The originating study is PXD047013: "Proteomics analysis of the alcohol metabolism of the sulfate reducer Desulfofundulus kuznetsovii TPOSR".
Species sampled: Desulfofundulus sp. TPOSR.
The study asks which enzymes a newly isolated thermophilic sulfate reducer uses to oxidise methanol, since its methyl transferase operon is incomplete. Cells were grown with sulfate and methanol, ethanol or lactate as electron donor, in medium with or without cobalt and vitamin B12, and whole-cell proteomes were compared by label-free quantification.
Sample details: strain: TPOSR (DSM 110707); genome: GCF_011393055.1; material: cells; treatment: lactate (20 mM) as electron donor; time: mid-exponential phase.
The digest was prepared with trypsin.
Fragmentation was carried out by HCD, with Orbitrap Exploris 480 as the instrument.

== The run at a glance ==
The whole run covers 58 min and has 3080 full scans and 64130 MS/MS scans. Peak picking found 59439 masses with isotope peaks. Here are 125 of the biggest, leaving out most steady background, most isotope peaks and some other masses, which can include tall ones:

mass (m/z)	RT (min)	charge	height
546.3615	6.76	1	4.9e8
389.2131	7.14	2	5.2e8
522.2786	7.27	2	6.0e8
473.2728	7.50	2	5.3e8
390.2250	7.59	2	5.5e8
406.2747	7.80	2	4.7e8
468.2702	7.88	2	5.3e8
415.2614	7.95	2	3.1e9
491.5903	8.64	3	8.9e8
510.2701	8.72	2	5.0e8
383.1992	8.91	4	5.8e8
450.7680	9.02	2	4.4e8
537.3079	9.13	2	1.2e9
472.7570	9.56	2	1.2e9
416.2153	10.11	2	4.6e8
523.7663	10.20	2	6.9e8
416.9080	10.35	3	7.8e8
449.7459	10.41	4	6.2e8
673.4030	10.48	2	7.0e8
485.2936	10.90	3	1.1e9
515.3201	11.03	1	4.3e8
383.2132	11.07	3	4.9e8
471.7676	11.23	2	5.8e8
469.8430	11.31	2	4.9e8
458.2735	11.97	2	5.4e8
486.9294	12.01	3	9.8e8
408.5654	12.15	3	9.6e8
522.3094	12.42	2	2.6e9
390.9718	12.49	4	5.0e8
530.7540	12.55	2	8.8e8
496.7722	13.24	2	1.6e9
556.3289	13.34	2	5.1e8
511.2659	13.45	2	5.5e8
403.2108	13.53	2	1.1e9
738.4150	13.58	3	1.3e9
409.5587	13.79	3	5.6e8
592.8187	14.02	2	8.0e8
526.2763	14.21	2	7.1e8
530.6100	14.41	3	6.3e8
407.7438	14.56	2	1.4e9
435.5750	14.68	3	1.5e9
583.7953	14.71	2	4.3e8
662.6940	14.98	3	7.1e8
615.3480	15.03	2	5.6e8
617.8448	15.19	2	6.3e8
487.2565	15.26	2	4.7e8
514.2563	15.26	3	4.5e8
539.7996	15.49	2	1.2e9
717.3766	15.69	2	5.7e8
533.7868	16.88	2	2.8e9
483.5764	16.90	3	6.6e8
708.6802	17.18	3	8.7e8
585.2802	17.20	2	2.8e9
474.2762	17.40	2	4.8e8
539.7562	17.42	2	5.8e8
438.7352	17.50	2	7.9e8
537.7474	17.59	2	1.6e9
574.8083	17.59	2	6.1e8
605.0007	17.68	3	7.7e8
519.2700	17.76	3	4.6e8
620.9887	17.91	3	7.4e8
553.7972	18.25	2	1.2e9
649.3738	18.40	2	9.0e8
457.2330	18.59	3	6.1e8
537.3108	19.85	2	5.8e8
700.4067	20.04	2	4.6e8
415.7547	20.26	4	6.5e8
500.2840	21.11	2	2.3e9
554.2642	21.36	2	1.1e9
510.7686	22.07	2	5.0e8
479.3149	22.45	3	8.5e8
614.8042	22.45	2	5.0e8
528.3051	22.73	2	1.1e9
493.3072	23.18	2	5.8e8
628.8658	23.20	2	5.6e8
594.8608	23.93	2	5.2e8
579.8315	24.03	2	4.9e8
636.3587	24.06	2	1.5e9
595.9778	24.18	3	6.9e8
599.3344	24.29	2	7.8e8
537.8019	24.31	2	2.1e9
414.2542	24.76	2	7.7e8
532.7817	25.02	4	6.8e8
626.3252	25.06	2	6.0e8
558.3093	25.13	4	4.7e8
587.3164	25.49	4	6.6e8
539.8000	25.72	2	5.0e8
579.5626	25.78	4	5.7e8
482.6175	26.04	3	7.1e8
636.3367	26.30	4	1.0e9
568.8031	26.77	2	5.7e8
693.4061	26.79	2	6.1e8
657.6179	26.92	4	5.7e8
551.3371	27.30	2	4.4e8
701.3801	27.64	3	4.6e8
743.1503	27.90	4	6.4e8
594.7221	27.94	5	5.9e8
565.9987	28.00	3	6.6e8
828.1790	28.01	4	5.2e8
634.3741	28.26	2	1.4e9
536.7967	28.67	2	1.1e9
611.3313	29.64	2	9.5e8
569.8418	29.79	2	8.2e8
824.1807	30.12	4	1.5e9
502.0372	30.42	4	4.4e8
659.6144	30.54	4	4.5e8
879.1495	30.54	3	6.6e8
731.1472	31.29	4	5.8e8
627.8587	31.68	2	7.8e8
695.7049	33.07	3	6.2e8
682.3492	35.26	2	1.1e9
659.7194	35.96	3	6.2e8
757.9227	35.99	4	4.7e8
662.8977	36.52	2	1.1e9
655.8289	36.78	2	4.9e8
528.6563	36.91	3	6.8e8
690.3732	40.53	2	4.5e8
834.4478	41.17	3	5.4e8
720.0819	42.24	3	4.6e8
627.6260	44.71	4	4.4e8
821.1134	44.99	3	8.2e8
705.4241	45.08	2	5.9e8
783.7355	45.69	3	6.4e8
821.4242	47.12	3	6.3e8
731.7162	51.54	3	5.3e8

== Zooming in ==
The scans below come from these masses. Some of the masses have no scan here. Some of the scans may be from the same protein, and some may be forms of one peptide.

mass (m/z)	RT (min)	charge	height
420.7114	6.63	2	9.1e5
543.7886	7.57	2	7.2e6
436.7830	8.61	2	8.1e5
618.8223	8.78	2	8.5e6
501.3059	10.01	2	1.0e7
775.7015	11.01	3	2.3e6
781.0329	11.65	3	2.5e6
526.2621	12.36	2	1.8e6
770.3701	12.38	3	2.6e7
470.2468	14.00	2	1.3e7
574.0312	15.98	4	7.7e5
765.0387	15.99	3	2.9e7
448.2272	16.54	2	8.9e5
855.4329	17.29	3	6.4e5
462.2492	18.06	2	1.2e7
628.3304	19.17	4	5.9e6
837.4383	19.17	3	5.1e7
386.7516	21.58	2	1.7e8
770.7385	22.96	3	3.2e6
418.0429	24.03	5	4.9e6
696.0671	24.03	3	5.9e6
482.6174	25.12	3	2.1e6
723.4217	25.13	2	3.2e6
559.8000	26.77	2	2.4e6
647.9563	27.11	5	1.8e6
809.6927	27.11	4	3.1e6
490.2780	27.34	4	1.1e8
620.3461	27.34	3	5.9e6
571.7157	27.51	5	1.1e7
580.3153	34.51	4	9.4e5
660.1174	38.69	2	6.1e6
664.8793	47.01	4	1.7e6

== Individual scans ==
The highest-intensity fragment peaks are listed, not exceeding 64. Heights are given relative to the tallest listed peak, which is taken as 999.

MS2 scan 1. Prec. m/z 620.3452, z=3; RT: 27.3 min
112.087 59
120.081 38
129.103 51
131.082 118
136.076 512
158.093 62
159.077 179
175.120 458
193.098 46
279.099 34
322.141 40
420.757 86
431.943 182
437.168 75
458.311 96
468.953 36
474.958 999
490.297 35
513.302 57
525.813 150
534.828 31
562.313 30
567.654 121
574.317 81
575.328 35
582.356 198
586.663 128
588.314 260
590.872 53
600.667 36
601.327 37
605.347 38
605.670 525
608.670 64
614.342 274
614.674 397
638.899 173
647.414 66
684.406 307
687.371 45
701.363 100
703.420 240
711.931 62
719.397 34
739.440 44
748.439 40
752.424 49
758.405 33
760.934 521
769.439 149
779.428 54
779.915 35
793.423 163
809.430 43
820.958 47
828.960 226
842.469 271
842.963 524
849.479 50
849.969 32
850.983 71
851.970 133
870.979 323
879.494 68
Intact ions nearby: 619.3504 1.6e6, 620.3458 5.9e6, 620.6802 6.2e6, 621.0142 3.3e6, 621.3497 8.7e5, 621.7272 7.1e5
Best candidate: TGYDELLARRPELAVR - 99%
Peak identities:
- immonium R-NH3, 112.087
- a(2), 131.082
- immonium Y, 136.076
- y(1)-NH3, 158.093
- b(2), 159.077
- y(1), 175.120
- internal-YD, 279.099
- b(3), 322.141
- y(7)++, 420.757
- b(4), 437.168
- y(4), 458.311
- y(8)-NH3++, 490.297
- y(13)+++, 513.302
- y(9)-NH3++, 525.813
- y(14)+++, 567.654
- y(10)-NH3++, 582.356
- y(15)+++, 586.663
- b(10)++, 588.314
- y(10)++, 590.872
- p-H2O+++, 614.342
- p-NH3+++, 614.674
- y(11)-NH3++, 638.899
- y(11)++, 647.414
- y(6), 684.406
- b(12)++, 701.363
- y(12)-NH3++, 703.420
- y(12)++, 711.931
- y(13)-NH3++, 760.934
- y(13)++, 769.439
- b(14)++, 793.423
- y(14)-NH3++, 842.469
- b(15)++, 842.963
- y(14)++, 850.983
- y(15)-NH3++, 870.979
- y(15)++, 879.494

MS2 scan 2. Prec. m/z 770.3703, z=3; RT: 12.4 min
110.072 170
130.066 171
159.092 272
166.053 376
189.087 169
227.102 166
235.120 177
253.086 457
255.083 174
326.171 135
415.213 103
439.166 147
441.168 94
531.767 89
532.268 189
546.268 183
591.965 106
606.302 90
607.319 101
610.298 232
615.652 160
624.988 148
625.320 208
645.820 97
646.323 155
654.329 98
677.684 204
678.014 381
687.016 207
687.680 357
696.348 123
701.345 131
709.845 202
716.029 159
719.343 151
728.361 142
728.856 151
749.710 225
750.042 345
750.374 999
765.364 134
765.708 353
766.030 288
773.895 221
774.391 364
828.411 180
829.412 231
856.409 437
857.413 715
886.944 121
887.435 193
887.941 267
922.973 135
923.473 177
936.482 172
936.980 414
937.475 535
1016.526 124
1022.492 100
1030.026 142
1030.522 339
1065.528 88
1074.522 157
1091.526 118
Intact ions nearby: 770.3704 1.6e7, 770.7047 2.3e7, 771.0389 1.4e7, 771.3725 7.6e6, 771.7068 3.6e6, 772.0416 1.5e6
Best candidate: VYRGENHPHQAQKPEVWSM[+15.9949] - 90%
Peak identities:
- immonium H, 110.072
- immonium W, 159.092
- y(1), 166.053
- y(2)-CH4SO, 189.087
- y(2), 253.086
- y(3), 439.166
- y(9)++, 546.268
- y(10)++, 610.298
- b(6)-H2O, 701.345
- b(6), 719.343
- a(7), 828.411
- b(7), 856.409
- y(9), 1091.526

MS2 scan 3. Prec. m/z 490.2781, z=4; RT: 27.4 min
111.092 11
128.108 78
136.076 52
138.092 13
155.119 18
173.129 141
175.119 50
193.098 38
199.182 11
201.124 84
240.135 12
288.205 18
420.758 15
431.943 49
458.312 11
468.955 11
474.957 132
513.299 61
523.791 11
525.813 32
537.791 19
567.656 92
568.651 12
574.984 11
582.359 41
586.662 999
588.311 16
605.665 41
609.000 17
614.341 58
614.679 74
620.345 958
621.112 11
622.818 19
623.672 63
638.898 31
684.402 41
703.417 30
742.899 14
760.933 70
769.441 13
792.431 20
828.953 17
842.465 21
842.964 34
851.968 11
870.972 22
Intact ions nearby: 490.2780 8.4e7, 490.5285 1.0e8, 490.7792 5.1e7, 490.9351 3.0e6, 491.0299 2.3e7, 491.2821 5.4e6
Against scan 1, this peptide measures about 99.07 Da heavier. The two peak together, so the shorter may have broken off the longer in the ion source. Shared peaks include scan 1's y(1), y(4), y(6), y(7)++, y(13)++, y(13)+++, y(14)+++ and y(15)+++. Moved by the same mass, divided by the ion's charge: scan 1's b(14)++ to 842.964 (b(15)++ here).
Best candidate: VTGYDELLARRPELAVR - 99%
Peak identities:
- immonium Y, 136.076
- a(2), 173.129
- y(1), 175.119
- b(2), 201.124
- b(3)-H2O, 240.135
- y(7)++, 420.758
- y(11)+++, 431.943
- y(4), 458.312
- y(12)+++, 474.957
- y(13)+++, 513.299
- y(9)-NH3++, 525.813
- y(14)+++, 567.656
- y(10)-NH3++, 582.359
- y(15)+++, 586.662
- y(16)+++, 620.345
- y(11)-NH3++, 638.898
- y(6), 684.402
- y(12)-NH3++, 703.417
- y(13)-NH3++, 760.933
- y(13)++, 769.441
- y(14)-NH3++, 842.465
- b(15)++, 842.964
- y(15)-NH3++, 870.972

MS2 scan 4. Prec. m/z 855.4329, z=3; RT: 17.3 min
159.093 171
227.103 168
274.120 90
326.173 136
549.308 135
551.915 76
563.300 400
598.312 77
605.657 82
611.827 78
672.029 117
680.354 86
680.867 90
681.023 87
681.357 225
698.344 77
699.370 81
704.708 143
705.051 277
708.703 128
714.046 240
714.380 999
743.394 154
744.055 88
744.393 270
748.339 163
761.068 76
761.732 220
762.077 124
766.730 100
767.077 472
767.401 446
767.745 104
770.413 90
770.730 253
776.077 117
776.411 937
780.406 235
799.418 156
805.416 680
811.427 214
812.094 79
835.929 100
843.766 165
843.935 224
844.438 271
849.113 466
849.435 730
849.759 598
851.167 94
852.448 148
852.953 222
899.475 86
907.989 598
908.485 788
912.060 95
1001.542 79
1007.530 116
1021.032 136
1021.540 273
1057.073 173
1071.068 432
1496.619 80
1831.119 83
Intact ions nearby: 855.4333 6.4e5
Best candidate: LRVYRGENHPHQAQKPEVWSM at M+2 - 80%; else LRVYRGENHPHQAQ[+0.9840]KPEVWSM at M+1 - 5%
The extra dalton could be deamidation or an isotope peak.
Peak identities for the first candidate:
- immonium W, 159.093
- b(9)++, 563.300
- b(10)++, 611.827
- b(11)++, 680.354
- b(12)++, 744.393
- y(6), 748.339
- b(14)++, 843.935
- b(14)++ iso1, 844.438
- b(15)-NH3++, 899.475
- b(15)++, 907.989
- b(15)++ iso1, 908.485
- b(17)++, 1021.032
- b(17)++ iso1, 1021.540

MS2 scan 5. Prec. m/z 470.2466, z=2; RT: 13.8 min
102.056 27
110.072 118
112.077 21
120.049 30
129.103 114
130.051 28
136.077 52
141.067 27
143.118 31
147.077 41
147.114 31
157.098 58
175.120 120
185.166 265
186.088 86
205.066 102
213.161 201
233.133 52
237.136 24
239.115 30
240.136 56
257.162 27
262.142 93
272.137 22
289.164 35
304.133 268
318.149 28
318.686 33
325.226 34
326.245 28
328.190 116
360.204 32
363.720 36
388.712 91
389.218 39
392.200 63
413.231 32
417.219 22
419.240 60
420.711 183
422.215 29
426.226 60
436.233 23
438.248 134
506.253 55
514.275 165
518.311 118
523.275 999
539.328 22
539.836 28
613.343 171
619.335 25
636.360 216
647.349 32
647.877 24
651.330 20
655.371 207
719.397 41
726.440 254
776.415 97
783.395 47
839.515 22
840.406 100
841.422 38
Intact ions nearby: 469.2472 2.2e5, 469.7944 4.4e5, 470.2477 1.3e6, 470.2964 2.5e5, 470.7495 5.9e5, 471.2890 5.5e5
Best candidate: VGM[+15.9949]LPHNR - 99%
Peak identities:
- immonium H, 110.072
- a(2), 129.103
- b(2), 157.098
- y(1), 175.120
- internal-GM[+15.9949], 205.066
- b(3)-CH4SO, 240.136
- y(4)++, 262.142
- y(2)-NH3, 272.137
- y(2), 289.164
- b(3), 304.133
- internal-GM[+15.9949]L, 318.149
- y(5)++, 318.686
- y(6)-CH4SO++, 360.204
- y(7)-CH4SO++, 388.712
- y(6)++, 392.200
- b(4), 417.219
- y(7)++, 420.711
- y(3), 426.226
- p-CH4SO++, 438.248
- y(4)-NH3, 506.253
- b(5), 514.275
- y(4), 523.275
- y(5)-NH3, 619.335
- y(5), 636.360
- b(6), 651.330
- y(6)-CH4SO, 719.397
- y(7)-CH4SO, 776.415
- y(6), 783.395
- y(7), 840.406

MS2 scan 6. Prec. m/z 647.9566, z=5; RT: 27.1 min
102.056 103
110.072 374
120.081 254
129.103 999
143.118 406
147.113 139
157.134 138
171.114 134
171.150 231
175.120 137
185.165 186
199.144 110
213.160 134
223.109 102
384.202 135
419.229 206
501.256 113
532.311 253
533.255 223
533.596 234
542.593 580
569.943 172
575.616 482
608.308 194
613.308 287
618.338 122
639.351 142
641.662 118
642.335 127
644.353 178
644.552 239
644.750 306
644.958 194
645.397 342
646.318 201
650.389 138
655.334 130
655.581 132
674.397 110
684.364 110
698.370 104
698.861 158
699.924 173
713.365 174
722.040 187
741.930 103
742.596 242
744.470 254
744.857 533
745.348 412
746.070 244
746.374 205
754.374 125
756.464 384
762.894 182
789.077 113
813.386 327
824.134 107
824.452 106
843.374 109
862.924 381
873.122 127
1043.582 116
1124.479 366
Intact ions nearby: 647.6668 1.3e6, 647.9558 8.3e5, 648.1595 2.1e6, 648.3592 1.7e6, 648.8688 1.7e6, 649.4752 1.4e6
Best candidate: HRPQFTPHVDTGDHVIVINAEKVILTGNK - 99%
Peak identities:
- immonium E, 102.056
- immonium H, 110.072
- immonium F, 120.081
- y(1)-H2O, 129.103
- y(1), 147.113
- internal-VI-CO, 185.165
- internal-VI, 213.160
- b(6)++, 384.202
- y(4), 419.229
- b(8)++, 501.256
- y(5), 532.311
- b(14)+++, 542.593
- b(15)+++, 575.616
- b(10)++, 608.308
- b(16)+++, 613.308
- p-H2O^5, 644.353
- p-NH3^5, 644.552
- p-NH3^5 iso1, 644.750
- y(6), 645.397
- y(12)++, 650.389
- y(19)+++, 674.397
- y(13)++, 699.924
- b(19)+++, 722.040
- y(7), 744.470
- b(13)++, 744.857
- y(14)++, 756.464
- b(14)++, 813.386
- b(15)++, 862.924

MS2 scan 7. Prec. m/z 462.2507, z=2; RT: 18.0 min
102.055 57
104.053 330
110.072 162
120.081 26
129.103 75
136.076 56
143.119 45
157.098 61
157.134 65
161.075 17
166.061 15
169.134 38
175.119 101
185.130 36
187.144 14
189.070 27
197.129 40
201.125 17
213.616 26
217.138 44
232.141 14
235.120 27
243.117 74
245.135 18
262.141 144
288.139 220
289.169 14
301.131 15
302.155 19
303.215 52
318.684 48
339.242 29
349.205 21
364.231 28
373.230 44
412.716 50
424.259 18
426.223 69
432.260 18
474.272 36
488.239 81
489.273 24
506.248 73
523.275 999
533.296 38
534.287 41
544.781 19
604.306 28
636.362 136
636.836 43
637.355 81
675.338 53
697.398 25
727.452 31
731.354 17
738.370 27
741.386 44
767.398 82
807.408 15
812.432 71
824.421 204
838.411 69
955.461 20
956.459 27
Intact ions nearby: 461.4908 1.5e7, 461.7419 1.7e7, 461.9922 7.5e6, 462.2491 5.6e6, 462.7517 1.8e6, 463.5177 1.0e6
Relative to scan 5, the neutral mass is about 15.99 Da lighter. Recurring here: that scan's b(2), y(1), y(3), y(4), y(4)++, y(5) and y(5)++. Shifted by that mass, divided by the ion's charge: scan 5's b(3) to 288.139, y(6) to 767.398, y(7) to 824.421, y(7)++ to 412.716.
Best candidate: VGMLPHNR - 99%
Peak identities:
- immonium M, 104.053
- immonium H, 110.072
- a(2), 129.103
- b(2), 157.098
- internal-GM-CO, 161.075
- y(1), 175.119
- internal-GM, 189.070
- internal-ML-CO, 217.138
- internal-PH, 235.120
- internal-ML, 245.135
- y(4)++, 262.141
- b(3), 288.139
- internal-GML, 302.155
- y(5)++, 318.684
- y(7)++, 412.716
- y(3), 426.223
- y(4)-NH3, 506.248
- y(4), 523.275
- y(5), 636.362
- y(6), 767.398
- y(7), 824.421

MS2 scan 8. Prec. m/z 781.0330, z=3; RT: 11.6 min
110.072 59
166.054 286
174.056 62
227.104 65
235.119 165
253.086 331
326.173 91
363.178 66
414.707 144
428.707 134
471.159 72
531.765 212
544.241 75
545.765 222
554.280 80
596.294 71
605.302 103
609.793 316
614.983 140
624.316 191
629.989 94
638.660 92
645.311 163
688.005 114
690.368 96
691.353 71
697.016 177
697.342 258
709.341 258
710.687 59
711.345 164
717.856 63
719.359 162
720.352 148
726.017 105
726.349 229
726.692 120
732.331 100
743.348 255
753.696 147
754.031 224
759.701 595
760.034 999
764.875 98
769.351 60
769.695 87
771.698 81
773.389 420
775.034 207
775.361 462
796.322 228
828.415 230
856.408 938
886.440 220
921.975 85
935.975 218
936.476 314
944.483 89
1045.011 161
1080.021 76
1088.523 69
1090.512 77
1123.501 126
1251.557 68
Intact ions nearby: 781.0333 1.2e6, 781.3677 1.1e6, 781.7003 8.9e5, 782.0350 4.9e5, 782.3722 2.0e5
Relative to scan 2, this peptide measures about 31.99 Da heavier. Shared peaks include that scan's b(6), b(7), y(1) and y(2). Shifted by that mass: scan 2's y(3) to 471.159, y(9) to 1123.501.
Best candidate: VYRGENHPHQAQKPEVW[+31.9898]SM[+15.9949] - 90%
Peak identities:
- immonium H, 110.072
- y(1), 166.054
- internal-PE, 227.104
- internal-HP, 235.119
- y(2), 253.086
- internal-PEV, 326.173
- internal-PHQ, 363.178
- b(7)++, 428.707
- y(3), 471.159
- internal-PEVW[+31.9898], 544.241
- b(9)++, 545.765
- b(5), 605.302
- b(10)++, 609.793
- b(11)++, 645.311
- internal-PHQAQK, 690.368
- a(6), 691.353
- b(12)++, 709.341
- y(12)-CH4SO++, 711.345
- b(6), 719.359
- y(12)++, 743.348
- p-CH4SO+++, 759.701
- p-CH4SO+++ iso1, 760.034
- b(13)-NH3++, 764.875
- b(13)++, 773.389
- p-H2O+++, 775.034
- p-NH3+++, 775.361
- y(6), 796.322
- a(7), 828.415
- b(7), 856.408
- b(15)++, 886.440
- b(16)++, 935.975
- b(16)++ iso1, 936.476
- b(17)++, 1045.011
- b(18)-NH3++, 1080.021
- b(18)++, 1088.523
- b(9), 1090.512
- y(9), 1123.501
- y(10), 1251.557

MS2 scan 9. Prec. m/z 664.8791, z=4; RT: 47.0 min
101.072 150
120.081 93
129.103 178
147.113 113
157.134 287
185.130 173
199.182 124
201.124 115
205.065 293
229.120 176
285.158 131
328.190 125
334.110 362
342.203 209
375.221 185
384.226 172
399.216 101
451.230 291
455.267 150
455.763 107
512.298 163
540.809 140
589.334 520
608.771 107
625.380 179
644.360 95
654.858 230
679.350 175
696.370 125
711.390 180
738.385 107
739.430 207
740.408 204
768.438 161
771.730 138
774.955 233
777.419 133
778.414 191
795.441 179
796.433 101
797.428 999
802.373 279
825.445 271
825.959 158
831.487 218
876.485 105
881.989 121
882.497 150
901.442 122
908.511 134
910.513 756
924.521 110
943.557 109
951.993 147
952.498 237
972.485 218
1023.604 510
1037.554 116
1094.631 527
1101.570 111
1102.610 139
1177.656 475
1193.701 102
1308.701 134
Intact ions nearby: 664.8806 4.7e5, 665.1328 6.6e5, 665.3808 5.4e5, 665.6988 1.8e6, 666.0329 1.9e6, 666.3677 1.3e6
Best candidate: QQKPDVVVLDIIMPHLDGIGVLEK - 90%
Peak identities:
- a(1), 101.072
- y(1)-H2O, 129.103
- y(1), 147.113
- internal-VLD, 328.190
- internal-LDI, 342.203
- internal-IIMP, 455.267
- y(14)+++, 512.298
- y(10)++, 540.809
- y(11)++, 589.334
- y(12)++, 654.858
- b(6)-NH3, 679.350
- b(6), 696.370
- y(13)++, 711.390
- b(13)++, 740.408
- b(7)-H2O, 777.419
- b(7)-NH3, 778.414
- b(7), 795.441
- y(15)++, 825.445
- b(8)-H2O, 876.485
- y(16)++, 881.989
- y(16)++ iso1, 882.497
- y(9), 943.557
- y(11), 1177.656
- y(12), 1308.701

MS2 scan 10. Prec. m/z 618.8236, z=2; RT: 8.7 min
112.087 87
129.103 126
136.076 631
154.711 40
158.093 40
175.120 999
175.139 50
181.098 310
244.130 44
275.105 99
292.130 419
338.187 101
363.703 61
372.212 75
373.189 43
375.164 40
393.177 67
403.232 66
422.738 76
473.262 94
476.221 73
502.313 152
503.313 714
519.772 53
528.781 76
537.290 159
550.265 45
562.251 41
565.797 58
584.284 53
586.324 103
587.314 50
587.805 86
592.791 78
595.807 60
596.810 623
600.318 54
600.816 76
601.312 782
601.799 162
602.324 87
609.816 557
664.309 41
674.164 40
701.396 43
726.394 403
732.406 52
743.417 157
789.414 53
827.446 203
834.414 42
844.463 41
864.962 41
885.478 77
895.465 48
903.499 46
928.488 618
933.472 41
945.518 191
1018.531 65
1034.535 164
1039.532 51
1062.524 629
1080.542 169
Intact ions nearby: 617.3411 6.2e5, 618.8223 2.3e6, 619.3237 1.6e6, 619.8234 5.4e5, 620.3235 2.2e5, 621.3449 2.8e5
Best candidate: YQTTPSRVER - 99%
Peak identities:
- immonium R-NH3, 112.087
- immonium Y, 136.076
- y(1)-NH3, 158.093
- y(1), 175.120
- b(2)-NH3, 275.105
- b(2), 292.130
- y(6)-NH3++, 363.703
- y(6)++, 372.212
- b(3)-H2O, 375.164
- b(3), 393.177
- y(3), 403.232
- y(7)++, 422.738
- y(8)++, 473.262
- b(4)-H2O, 476.221
- y(9)-NH3++, 528.781
- y(9)++, 537.290
- p-H2O++, 609.816
- y(6)-NH3, 726.394
- y(6), 743.417
- y(7)-NH3, 827.446
- b(7), 834.414
- y(7), 844.463
- y(8)-NH3, 928.488
- b(8), 933.472
- y(8), 945.518
- a(9), 1034.535
- b(9), 1062.524

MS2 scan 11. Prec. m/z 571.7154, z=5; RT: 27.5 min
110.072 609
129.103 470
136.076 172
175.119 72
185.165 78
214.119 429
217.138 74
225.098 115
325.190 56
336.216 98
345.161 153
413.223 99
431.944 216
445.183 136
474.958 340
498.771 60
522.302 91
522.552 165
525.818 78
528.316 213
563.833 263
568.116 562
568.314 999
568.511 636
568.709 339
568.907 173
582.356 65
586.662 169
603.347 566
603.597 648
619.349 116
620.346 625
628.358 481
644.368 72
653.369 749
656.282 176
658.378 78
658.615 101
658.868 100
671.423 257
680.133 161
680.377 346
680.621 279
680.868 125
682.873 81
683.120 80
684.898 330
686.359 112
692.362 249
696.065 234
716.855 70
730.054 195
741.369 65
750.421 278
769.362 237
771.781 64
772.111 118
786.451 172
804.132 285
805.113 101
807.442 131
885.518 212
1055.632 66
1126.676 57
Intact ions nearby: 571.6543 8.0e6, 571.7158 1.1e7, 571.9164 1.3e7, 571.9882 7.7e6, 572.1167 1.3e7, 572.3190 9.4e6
Against scan 3, the neutral mass is about 896.46 Da heavier. Shared peaks include scan 3's y(1), y(11)+++, y(12)+++, y(15)+++ and y(16)+++.
Best candidate: HSGYPGGLKVTGYDELLARRPELAVR - 90%
Peak identities:
- immonium H, 110.072
- immonium Y, 136.076
- y(1), 175.119
- b(2), 225.098
- internal-PGGL, 325.190
- y(11)+++, 431.944
- b(4), 445.183
- y(12)+++, 474.958
- b(10)++, 498.771
- y(9)-NH3++, 525.818
- p-H2O^5, 568.116
- p-NH3^5, 568.314
- p-NH3^5 iso1, 568.511
- p-NH3^5 iso2, 568.709
- p-NH3^5 iso3, 568.907
- y(10)-NH3++, 582.356
- y(15)+++, 586.662
- y(16)+++, 620.346
- y(17)+++, 653.369
- b(7), 656.282
- y(18)+++, 696.065
- b(14)++, 716.855
- a(8), 741.369
- b(8), 769.362
- y(21)+++, 771.781
- y(21)+++ iso1, 772.111
- y(22)+++, 804.132

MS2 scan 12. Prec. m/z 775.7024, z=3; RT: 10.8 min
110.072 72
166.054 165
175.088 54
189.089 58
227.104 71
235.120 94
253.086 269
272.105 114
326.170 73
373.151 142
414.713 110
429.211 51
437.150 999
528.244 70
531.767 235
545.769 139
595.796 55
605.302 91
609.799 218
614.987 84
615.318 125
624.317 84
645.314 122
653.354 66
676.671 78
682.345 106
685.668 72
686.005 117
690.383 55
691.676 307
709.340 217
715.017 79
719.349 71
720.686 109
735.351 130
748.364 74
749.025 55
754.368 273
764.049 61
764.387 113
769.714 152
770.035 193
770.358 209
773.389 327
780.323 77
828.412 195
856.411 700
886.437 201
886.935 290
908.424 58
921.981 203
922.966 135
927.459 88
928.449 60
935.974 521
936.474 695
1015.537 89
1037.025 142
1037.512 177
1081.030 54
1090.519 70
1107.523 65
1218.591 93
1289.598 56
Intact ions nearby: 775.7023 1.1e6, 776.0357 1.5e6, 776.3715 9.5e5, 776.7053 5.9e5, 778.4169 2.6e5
Relative to scan 2, this peptide measures about 16.00 Da heavier. Recurring here: that scan's b(6), b(7), y(1) and y(2). Moved by the same mass: that scan's y(9) to 1107.523.
Best candidate: VYRGENHPHQAQKPEVW[+15.9949]SM[+15.9949] - 90%
Peak identities:
- immonium H, 110.072
- y(1), 166.054
- y(2)-CH4SO, 189.089
- internal-PE, 227.104
- internal-HP, 235.120
- y(2), 253.086
- internal-PEV, 326.170
- y(3)-H2O, 437.150
- internal-PEVW[+15.9949], 528.244
- b(9)++, 545.769
- b(5), 605.302
- b(10)++, 609.799
- b(11)++, 645.314
- b(12)++, 709.340
- b(6), 719.349
- y(12)++, 735.351
- p-CH4SO+++, 754.368
- b(13)-H2O++, 764.387
- p-NH3+++, 770.035
- b(13)++, 773.389
- y(6), 780.323
- a(7), 828.412
- b(7), 856.411
- b(15)++, 886.437
- b(15)++ iso1, 886.935
- y(7), 908.424
- b(16)-NH3++, 927.459
- b(16)++, 935.974
- b(16)++ iso1, 936.474
- b(17)++, 1037.025
- b(9), 1090.519
- y(9), 1107.523
- b(10), 1218.591
- b(11), 1289.598

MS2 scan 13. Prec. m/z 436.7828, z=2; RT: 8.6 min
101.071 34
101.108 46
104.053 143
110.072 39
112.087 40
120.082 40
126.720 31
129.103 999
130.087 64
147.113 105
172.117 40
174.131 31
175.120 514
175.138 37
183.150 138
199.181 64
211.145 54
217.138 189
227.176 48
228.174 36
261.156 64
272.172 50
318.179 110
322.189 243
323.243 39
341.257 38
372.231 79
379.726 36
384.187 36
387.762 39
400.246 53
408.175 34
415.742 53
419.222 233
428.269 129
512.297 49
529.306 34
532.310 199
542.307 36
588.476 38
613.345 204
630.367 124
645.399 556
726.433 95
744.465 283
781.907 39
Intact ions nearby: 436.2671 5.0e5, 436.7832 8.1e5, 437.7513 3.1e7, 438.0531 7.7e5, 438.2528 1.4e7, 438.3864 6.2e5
Compared with scan 6, this peptide measures about 2363.20 Da lighter. The peaks in common include scan 6's y(1), y(4), y(5), y(6) and y(7).
Best candidate: KVILTGNK - 99%
Peak identities:
- a(1), 101.108
- y(1)-H2O, 129.103
- y(1)-NH3, 130.087
- y(1), 147.113
- b(2)-NH3, 211.145
- b(2), 228.174
- y(2), 261.156
- y(3), 318.179
- b(3)-H2O, 323.243
- b(3), 341.257
- y(4), 419.222
- p-NH3++, 428.269
- y(5), 532.310
- y(6), 645.399
- y(7), 744.465

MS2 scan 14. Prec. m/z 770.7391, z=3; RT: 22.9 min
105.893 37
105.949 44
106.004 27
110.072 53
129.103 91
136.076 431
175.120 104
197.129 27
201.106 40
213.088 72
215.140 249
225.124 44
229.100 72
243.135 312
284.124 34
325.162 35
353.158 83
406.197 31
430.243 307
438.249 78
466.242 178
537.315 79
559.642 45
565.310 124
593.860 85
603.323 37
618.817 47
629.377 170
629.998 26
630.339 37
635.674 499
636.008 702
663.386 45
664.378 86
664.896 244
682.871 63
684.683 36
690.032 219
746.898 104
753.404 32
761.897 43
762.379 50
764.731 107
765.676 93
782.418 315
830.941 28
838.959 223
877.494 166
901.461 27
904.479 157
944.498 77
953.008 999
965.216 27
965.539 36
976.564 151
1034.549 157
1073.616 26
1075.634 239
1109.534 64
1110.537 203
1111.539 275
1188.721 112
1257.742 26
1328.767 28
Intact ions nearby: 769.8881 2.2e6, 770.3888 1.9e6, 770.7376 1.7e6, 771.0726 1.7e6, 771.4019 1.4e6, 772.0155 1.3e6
Best candidate: ELYPMIAQKYQTTPSRVER - 99%
Peak identities:
- immonium Y, 136.076
- y(1), 175.120
- a(2), 215.140
- b(2)-H2O, 225.124
- b(2), 243.135
- b(3), 406.197
- y(10)++, 618.817
- y(16)+++, 635.674
- y(16)+++ iso1, 636.008
- y(11)++, 682.871
- y(17)+++, 690.032
- y(12)++, 746.898
- p-H2O+++, 764.731
- y(13)++, 782.418
- y(14)++, 838.959
- y(15)++, 904.479
- y(16)-NH3++, 944.498
- y(16)++, 953.008

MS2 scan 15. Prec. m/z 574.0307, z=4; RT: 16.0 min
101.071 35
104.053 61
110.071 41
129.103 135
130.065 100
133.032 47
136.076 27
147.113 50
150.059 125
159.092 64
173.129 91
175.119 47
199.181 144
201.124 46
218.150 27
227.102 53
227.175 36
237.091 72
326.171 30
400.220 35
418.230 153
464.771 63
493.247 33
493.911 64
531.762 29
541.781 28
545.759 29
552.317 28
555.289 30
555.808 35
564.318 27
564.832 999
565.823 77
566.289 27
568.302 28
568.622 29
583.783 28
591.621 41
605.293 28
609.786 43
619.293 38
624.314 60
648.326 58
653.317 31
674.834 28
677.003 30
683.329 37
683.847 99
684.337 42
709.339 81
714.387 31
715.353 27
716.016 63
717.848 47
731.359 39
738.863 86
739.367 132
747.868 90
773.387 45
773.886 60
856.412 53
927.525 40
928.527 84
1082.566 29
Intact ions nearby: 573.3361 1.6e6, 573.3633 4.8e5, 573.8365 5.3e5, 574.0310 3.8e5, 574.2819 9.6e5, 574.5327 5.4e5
Relative to scan 2, the neutral mass is about 16.00 Da lighter. Shared peaks include that scan's b(7). Shifted by that mass: that scan's y(1) to 150.059, y(2) to 237.091.
Best candidate: VYRGENHPHQAQKPEVWSM - 99%
Peak identities:
- immonium Q, 101.071
- immonium M, 104.053
- immonium H, 110.071
- immonium Y, 136.076
- y(1), 150.059
- immonium W, 159.092
- y(2), 237.091
- b(9)++, 545.759
- b(5), 605.293
- b(10)++, 609.786
- b(16)+++, 624.314
- b(12)++, 709.339
- b(18)+++, 715.353
- b(13)++, 773.387
- b(13)++ iso1, 773.886
- b(7), 856.412

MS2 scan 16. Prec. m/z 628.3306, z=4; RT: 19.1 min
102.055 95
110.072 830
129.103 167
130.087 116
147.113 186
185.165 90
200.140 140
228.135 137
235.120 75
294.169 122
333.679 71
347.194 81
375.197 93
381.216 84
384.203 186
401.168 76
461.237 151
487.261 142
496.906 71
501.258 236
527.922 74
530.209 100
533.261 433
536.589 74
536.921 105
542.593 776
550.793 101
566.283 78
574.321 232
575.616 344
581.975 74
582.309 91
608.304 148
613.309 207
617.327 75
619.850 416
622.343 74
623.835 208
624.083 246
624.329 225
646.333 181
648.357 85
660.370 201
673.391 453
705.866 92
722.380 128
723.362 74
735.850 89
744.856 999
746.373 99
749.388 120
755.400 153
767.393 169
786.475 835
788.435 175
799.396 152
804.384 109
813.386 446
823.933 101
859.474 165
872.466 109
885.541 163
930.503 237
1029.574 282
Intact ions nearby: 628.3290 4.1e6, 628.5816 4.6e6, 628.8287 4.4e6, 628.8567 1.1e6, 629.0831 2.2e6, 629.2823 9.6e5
Against scan 6, this peptide measures about 725.45 Da lighter. Shared peaks include that scan's b(8)++, b(10)++, b(13)++, b(14)++, b(14)+++, b(15)+++, b(16)+++ and y(1).
Best candidate: HRPQFTPHVDTGDHVIVINAEK - 99%
Peak identities:
- immonium E, 102.055
- immonium H, 110.072
- y(1)-H2O, 129.103
- y(1)-NH3, 130.087
- y(1), 147.113
- internal-IN-CO, 200.140
- internal-IN, 228.135
- internal-PH, 235.120
- b(2), 294.169
- b(5)++, 333.679
- y(3), 347.194
- b(6)-H2O++, 375.197
- b(6)++, 384.203
- y(4), 461.237
- b(13)+++, 496.906
- b(8)++, 501.258
- b(14)+++, 542.593
- b(9)++, 550.793
- y(5), 574.321
- b(15)+++, 575.616
- y(16)+++, 581.975
- y(16)+++ iso1, 582.309
- b(10)++, 608.304
- b(16)+++, 613.309
- b(17)+++, 646.333
- y(12)++, 648.357
- y(6), 673.391
- y(13)++, 705.866
- b(13)-H2O++, 735.850
- b(13)++, 744.856
- b(6)-H2O, 749.388
- y(14)++, 755.400
- b(6), 767.393
- y(7), 786.475
- b(14)-H2O++, 804.384
- b(14)++, 813.386
- y(15)++, 823.933
- y(16)++, 872.466
- y(8), 885.541

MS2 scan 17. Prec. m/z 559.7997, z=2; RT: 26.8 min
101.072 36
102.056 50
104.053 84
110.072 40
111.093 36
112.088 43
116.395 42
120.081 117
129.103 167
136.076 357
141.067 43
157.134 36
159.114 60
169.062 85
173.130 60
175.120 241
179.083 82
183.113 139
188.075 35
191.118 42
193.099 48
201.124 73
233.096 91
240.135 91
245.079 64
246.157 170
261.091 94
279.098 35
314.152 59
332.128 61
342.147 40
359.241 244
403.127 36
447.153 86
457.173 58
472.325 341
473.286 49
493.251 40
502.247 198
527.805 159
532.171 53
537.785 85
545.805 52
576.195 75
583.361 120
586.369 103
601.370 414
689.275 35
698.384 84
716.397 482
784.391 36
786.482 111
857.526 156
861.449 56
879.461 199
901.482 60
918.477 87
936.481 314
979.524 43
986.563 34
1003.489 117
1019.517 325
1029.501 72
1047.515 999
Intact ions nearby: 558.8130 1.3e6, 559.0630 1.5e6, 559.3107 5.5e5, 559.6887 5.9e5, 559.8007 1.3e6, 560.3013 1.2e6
Best candidate: VT[-18.0106]GYDELLAR - 90%
Peak identities:
- immonium E, 102.056
- immonium R-NH3, 112.088
- immonium Y, 136.076
- internal-T[-18.0106]G, 141.067
- y(1), 175.120
- b(2), 183.113
- b(3), 240.135
- internal-DE, 245.079
- y(2), 246.157
- internal-YD, 279.098
- y(3), 359.241
- y(4), 472.325
- y(5)-H2O, 583.361
- y(5), 601.370
- y(6)-H2O, 698.384
- y(6), 716.397
- y(7)-H2O, 861.449
- y(7), 879.461
- y(8)-H2O, 918.477
- y(8), 936.481
- y(9), 1019.517

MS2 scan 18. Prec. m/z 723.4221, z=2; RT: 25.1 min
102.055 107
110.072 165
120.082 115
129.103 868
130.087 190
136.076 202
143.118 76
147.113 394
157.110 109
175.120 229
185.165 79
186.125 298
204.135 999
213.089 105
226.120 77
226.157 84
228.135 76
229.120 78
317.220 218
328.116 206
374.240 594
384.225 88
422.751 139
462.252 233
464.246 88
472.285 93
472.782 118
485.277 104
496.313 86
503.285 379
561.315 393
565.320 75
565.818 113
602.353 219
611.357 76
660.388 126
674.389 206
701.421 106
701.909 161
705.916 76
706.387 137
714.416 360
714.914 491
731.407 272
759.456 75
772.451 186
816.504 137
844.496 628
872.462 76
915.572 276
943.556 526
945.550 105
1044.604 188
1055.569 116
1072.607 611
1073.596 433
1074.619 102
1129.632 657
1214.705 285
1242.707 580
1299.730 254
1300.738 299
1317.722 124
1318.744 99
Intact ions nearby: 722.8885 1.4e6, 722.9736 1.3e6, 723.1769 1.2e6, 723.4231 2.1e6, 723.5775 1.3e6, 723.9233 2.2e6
Best candidate: LIFIDEIDILGGK - 85%; else LIFIDEIDIGLGK - 10%
These differ by one swap of neighbours.
Peak identities for the first candidate:
- immonium E, 102.055
- immonium F, 120.082
- y(1)-H2O, 129.103
- y(1)-NH3, 130.087
- y(1), 147.113
- y(2)-H2O, 186.125
- y(2), 204.135
- internal-LGG, 228.135
- b(3), 374.240
- y(8)++, 422.751
- b(5), 602.353
- p-H2O++, 714.416
- p-NH3++, 714.914
- b(6), 731.407
- b(7), 844.496
- a(9), 1044.604
- y(10)-NH3, 1055.569
- b(9), 1072.607
- a(11), 1214.705
- b(11), 1242.707
- b(12), 1299.730
- b(12) iso1, 1300.738

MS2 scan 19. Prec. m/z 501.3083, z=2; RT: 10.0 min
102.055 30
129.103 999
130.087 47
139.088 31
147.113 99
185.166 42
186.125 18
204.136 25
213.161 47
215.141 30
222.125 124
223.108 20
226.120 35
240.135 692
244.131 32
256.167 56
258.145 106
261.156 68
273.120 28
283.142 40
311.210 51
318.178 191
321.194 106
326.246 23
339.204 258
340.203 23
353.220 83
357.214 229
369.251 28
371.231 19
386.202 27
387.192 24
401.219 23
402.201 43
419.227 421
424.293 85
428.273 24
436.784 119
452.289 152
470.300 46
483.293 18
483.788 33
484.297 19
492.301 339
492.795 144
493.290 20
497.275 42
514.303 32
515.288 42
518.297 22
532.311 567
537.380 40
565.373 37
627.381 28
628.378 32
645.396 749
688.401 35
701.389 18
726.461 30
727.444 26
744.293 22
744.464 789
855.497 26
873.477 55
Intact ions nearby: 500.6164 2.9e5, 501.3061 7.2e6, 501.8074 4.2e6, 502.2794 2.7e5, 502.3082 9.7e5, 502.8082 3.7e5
Against scan 13, the neutral mass is about 129.05 Da heavier. The peaks in common include that scan's y(1), y(2), y(3), y(4), y(5), y(6) and y(7). Shifted by that mass: scan 13's b(3) to 470.300 (b(4) here).
Best candidate: EKVILTGNK - 99%
Peak identities:
- a(1), 102.055
- y(1)-H2O, 129.103
- y(1)-NH3, 130.087
- y(1), 147.113
- internal-VI-CO, 185.166
- internal-VI, 213.161
- internal-LT, 215.141
- b(2)-H2O, 240.135
- y(2)-NH3, 244.131
- b(2), 258.145
- y(2), 261.156
- internal-TGN, 273.120
- y(3), 318.178
- internal-VIL, 326.246
- b(3)-H2O, 339.204
- b(3), 357.214
- b(7)++, 371.231
- y(4)-H2O, 401.219
- y(4)-NH3, 402.201
- y(4), 419.227
- y(8)-NH3++, 428.273
- y(8)++, 436.784
- b(4)-H2O, 452.289
- b(4), 470.300
- p-H2O++, 492.301
- p-NH3++, 492.795
- y(5)-H2O, 514.303
- y(5)-NH3, 515.288
- y(5), 532.311
- b(5)-H2O, 565.373
- y(6)-H2O, 627.381
- y(6), 645.396
- y(7)-H2O, 726.461
- y(7)-NH3, 727.444
- y(7), 744.464
- b(8), 855.497

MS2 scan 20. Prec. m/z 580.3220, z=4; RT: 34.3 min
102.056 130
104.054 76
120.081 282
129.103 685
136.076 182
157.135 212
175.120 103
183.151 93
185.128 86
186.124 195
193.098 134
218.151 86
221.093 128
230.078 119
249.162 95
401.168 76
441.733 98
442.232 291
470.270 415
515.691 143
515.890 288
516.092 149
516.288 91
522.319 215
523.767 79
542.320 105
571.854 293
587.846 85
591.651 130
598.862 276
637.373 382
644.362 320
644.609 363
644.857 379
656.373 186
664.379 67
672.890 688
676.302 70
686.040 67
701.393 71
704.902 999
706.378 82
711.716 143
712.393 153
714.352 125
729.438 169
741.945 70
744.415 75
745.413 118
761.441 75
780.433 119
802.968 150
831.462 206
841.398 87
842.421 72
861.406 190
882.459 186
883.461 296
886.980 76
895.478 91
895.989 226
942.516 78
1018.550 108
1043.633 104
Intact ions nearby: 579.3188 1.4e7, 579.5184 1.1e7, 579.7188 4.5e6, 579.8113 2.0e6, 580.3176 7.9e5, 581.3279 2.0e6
Best candidate: GKPTNSEFIAMVADKLRLEAK - 60%; else GKPTNSEFIAMVADKLRIEAK - 30%
These differ only by I and L, which have the same mass.
Peak identities for the first candidate:
- immonium E, 102.056
- immonium M, 104.054
- immonium F, 120.081
- y(1)-H2O, 129.103
- b(2), 186.124
- y(2), 218.151
- y(9)++, 522.319
- y(10)++, 571.854
- y(11)++, 637.373
- y(12)-NH3++, 664.379
- y(12)++, 672.890
- internal-PTNSEF, 676.302
- y(19)+++, 711.716
- b(7), 714.352
- y(13)++, 729.438
- y(14)++, 802.968
- b(8), 861.406
- y(18)++, 1018.550
- y(9), 1043.633

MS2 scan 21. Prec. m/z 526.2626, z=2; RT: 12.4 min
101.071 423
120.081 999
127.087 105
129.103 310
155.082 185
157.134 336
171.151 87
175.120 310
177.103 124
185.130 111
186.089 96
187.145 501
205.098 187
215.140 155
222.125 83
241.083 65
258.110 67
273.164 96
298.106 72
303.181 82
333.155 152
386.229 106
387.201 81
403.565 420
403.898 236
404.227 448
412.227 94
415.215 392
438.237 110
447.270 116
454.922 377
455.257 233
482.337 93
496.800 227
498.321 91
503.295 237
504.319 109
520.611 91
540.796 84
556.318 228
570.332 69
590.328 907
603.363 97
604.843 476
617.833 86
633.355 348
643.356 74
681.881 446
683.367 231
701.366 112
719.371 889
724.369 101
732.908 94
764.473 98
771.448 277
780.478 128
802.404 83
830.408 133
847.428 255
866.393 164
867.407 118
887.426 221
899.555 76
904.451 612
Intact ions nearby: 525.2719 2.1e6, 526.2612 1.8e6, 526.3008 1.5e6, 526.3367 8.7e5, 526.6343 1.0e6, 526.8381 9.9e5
Best candidate: FGQESVTQR - 99%
Peak identities:
- immonium Q, 101.071
- immonium F, 120.081
- y(1), 175.120
- a(2), 177.103
- internal-GQ, 186.089
- b(2), 205.098
- internal-QE, 258.110
- y(2), 303.181
- b(3), 333.155
- y(3)-NH3, 387.201
- y(3), 404.227
- y(7)-H2O++, 415.215
- y(4), 503.295
- y(5), 590.328
- y(6)-H2O, 701.366
- y(6), 719.371
- y(7)-NH3, 830.408
- y(7), 847.428
- y(8)-NH3, 887.426
- y(8), 904.451

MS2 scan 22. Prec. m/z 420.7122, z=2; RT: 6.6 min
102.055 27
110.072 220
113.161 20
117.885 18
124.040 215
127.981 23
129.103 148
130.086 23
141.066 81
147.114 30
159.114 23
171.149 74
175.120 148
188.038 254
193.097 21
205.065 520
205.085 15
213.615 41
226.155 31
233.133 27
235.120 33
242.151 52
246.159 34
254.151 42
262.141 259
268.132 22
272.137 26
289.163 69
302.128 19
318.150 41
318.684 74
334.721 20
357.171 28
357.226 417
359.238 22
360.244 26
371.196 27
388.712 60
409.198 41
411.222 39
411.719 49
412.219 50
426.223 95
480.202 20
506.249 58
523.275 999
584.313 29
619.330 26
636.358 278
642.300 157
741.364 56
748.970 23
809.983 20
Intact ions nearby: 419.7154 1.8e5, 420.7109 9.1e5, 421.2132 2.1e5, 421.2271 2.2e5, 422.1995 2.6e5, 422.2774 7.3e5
Compared with scan 5, the neutral mass is about 99.07 Da lighter. The peaks in common include scan 5's y(1), y(2), y(3), y(4), y(4)++, y(5) and y(5)++. Shifted by that mass: that scan's b(3) to 205.065 (b(2) here), b(4) to 318.150 (b(3) here).
Best candidate: GM[+15.9949]LPHNR - 99%
Peak identities:
- immonium H, 110.072
- b(2)-CH4SO, 141.066
- y(1), 175.120
- b(2), 205.065
- internal-PH, 235.120
- b(3)-CH4SO, 254.151
- y(4)++, 262.141
- y(2)-NH3, 272.137
- y(2), 289.163
- b(3), 318.150
- y(5)++, 318.684
- p-CH4SO++, 388.712
- y(3)-NH3, 409.198
- y(3), 426.223
- y(4)-NH3, 506.249
- y(4), 523.275
- y(5)-NH3, 619.330
- y(5), 636.358

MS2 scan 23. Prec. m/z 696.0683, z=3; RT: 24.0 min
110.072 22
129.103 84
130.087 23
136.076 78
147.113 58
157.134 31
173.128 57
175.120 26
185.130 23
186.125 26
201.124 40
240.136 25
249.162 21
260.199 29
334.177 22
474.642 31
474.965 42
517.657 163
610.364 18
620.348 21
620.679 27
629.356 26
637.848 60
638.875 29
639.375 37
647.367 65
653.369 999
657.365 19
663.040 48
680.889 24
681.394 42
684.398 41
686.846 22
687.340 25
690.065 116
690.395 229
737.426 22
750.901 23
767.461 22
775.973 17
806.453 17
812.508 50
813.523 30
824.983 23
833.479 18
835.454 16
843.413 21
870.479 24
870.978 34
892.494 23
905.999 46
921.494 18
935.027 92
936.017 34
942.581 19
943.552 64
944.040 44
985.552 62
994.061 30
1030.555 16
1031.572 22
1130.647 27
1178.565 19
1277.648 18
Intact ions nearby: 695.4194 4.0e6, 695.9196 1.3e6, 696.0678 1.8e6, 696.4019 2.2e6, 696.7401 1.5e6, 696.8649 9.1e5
Against scan 3, the neutral mass is about 128.10 Da heavier. Shared peaks include that scan's b(2). Shifted by that mass, divided by the ion's charge: that scan's y(6) to 812.508 (y(7) here), y(13)++ to 833.479 (y(14)++ here), y(15)+++ to 629.356 (y(16)+++ here), y(16)+++ to 663.040 (y(17)+++ here).
Best candidate: VTGYDELLARRPELAVRK - 90%
Peak identities:
- y(1)-H2O, 129.103
- y(1)-NH3, 130.087
- immonium Y, 136.076
- y(1), 147.113
- a(2), 173.128
- b(2), 201.124
- b(3)-H2O, 240.136
- y(16)+++, 629.356
- b(11)++, 637.848
- y(17)+++, 663.040
- p-H2O+++, 690.065
- p-NH3+++, 690.395
- b(13)++, 750.901
- y(13)-NH3++, 767.461
- y(13)++, 775.973
- y(7), 812.508
- y(14)-NH3++, 824.983
- y(14)++, 833.479
- b(16)++, 892.494
- y(16)-NH3++, 935.027
- y(16)++, 943.552
- y(17)-NH3++, 985.552
- y(17)++, 994.061

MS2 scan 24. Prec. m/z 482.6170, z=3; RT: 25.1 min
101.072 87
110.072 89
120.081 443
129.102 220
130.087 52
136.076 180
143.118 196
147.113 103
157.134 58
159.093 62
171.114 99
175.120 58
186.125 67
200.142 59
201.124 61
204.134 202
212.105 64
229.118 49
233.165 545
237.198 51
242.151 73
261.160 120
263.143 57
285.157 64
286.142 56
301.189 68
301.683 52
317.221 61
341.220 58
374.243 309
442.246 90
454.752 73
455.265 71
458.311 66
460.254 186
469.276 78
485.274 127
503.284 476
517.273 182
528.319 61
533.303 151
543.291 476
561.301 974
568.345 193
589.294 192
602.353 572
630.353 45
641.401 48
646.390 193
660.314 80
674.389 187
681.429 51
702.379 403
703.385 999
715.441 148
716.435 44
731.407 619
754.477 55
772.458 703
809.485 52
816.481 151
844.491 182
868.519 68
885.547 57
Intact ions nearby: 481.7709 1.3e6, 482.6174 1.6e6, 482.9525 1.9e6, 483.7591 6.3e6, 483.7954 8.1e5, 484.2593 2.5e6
Same neutral mass as scan 18, in a different charge state and at about the same time. The peaks in common include that scan's b(3), b(5), b(6), b(7), y(1) and y(2).
Best candidate: LIFIDEIDILGGK - 99%
Peak identities:
- immonium F, 120.081
- y(1)-H2O, 129.102
- y(1)-NH3, 130.087
- y(1), 147.113
- y(2)-H2O, 186.125
- y(2), 204.134
- y(3), 261.160
- y(6)++, 301.683
- internal-ILGG, 341.220
- b(3), 374.243
- b(5), 602.353
- y(7), 715.441
- b(6), 731.407
- b(7), 844.491

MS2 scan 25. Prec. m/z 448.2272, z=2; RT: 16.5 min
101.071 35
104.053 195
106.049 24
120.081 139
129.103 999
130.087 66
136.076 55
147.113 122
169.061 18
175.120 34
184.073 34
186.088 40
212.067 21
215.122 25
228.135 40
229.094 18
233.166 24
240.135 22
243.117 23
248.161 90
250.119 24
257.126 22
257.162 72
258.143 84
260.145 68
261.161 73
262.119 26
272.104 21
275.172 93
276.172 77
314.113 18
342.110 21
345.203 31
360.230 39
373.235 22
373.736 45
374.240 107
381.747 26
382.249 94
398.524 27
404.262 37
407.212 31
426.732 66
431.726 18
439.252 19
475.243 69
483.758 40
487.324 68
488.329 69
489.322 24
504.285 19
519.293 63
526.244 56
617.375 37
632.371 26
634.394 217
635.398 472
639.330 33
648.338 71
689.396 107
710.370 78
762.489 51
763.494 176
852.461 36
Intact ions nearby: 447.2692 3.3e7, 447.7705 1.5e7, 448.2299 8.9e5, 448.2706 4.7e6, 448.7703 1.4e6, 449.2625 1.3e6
Best candidate: GQALGYMR - 90%
Peak identities:
- immonium Q, 101.071
- immonium M, 104.053
- immonium Y, 136.076
- b(2)-NH3, 169.061
- y(1), 175.120
- b(2), 186.088
- b(3), 257.126
- y(4), 526.244
- y(5), 639.330
- y(6), 710.370
Probably mixed in: MKFLVQK (2+), giving y(1) 147.113, b(2) 260.145, y(2) 275.172, y(3) 374.240, b(3) 407.212, y(4) 487.324, y(5) 634.394, y(6) 762.489

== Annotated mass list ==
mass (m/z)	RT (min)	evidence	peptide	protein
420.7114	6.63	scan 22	GM[+15.9949]LPHNR	rplM
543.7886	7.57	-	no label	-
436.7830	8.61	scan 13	KVILTGNK	rplM
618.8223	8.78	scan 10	YQTTPSRVER	Stage 0 sporulation protein A homolog (A0A1M6I6U1)
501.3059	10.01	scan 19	EKVILTGNK	rplM
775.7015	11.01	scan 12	VYRGENHPHQAQKPEVW[+15.9949]SM[+15.9949]	rplM
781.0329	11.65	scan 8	VYRGENHPHQAQKPEVW[+31.9898]SM[+15.9949]	rplM
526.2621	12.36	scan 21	FGQESVTQR	Stage 0 sporulation protein A homolog (A0A1M6I6U1)
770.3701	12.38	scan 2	VYRGENHPHQAQKPEVWSM[+15.9949]	rplM
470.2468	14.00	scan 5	VGM[+15.9949]LPHNR	rplM
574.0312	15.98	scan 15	VYRGENHPHQAQKPEVWSM	rplM
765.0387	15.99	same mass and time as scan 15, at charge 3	VYRGENHPHQAQKPEVWSM	rplM
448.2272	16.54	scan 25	GQALGYMR	AAA family ATPase (A0A6N7IS39)
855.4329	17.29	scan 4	LRVYRGENHPHQAQKPEVWSM at M+2 (uncertain)	rplM
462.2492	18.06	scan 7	VGMLPHNR	rplM
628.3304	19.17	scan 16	HRPQFTPHVDTGDHVIVINAEK	rplM
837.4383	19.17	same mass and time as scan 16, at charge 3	HRPQFTPHVDTGDHVIVINAEK	rplM
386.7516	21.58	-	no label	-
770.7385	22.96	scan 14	ELYPMIAQKYQTTPSRVER	Stage 0 sporulation protein A homolog (A0A1M6I6U1)
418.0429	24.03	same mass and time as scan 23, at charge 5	VTGYDELLARRPELAVRK	rplM
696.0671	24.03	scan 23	VTGYDELLARRPELAVRK	rplM
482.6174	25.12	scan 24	LIFIDEIDILGGK	AAA family ATPase (A0A6N7IS39)
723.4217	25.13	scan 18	LIFIDEIDILGGK	AAA family ATPase (A0A6N7IS39)
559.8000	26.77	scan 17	VT[-18.0106]GYDELLAR	rplM
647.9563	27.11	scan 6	HRPQFTPHVDTGDHVIVINAEKVILTGNK	rplM
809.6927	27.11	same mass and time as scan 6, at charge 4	HRPQFTPHVDTGDHVIVINAEKVILTGNK	rplM
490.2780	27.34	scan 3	VTGYDELLARRPELAVR	rplM
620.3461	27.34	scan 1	TGYDELLARRPELAVR	rplM
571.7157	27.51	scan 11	HSGYPGGLKVTGYDELLARRPELAVR	rplM
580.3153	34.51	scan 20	GKPTNSEFIAMVADKLRLEAK (I or L uncertain)	Stage 0 sporulation protein A homolog (A0A1M6I6U1)
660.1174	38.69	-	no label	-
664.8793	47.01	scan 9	QQKPDVVVLDIIMPHLDGIGVLEK	Stage 0 sporulation protein A homolog (A0A1M6I6U1)

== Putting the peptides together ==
- Scans 1, 2, 3, 4, 5, 6, 7, 8, 11, 12, 13, 15, 16, 17, 19, 22 and 23: 13 peptides of Large ribosomal subunit protein uL13 (rplM, A0A1M6GB11, Desulfofundulus thermosubterraneus). These scans cover residues 41-69, 78-104, 107-114 and 123-143 of its 143 residues.
- Scans 9, 10, 14, 20 and 21: 5 peptides of Stage 0 sporulation protein A homolog (SAMN02745219_02223, A0A1M6I6U1, Desulfofundulus thermosubterraneus). These scans cover residues 49-72, 88-96, 183-201 and 232-252 of its 254 residues.
- Scans 18, 24 and 25: 2 peptides of AAA family ATPase (GFC01_11485, A0A6N7IS39, Desulfofundulus thermobenzoicus). These scans cover residues 166-178 and 357-364 of its 492 residues.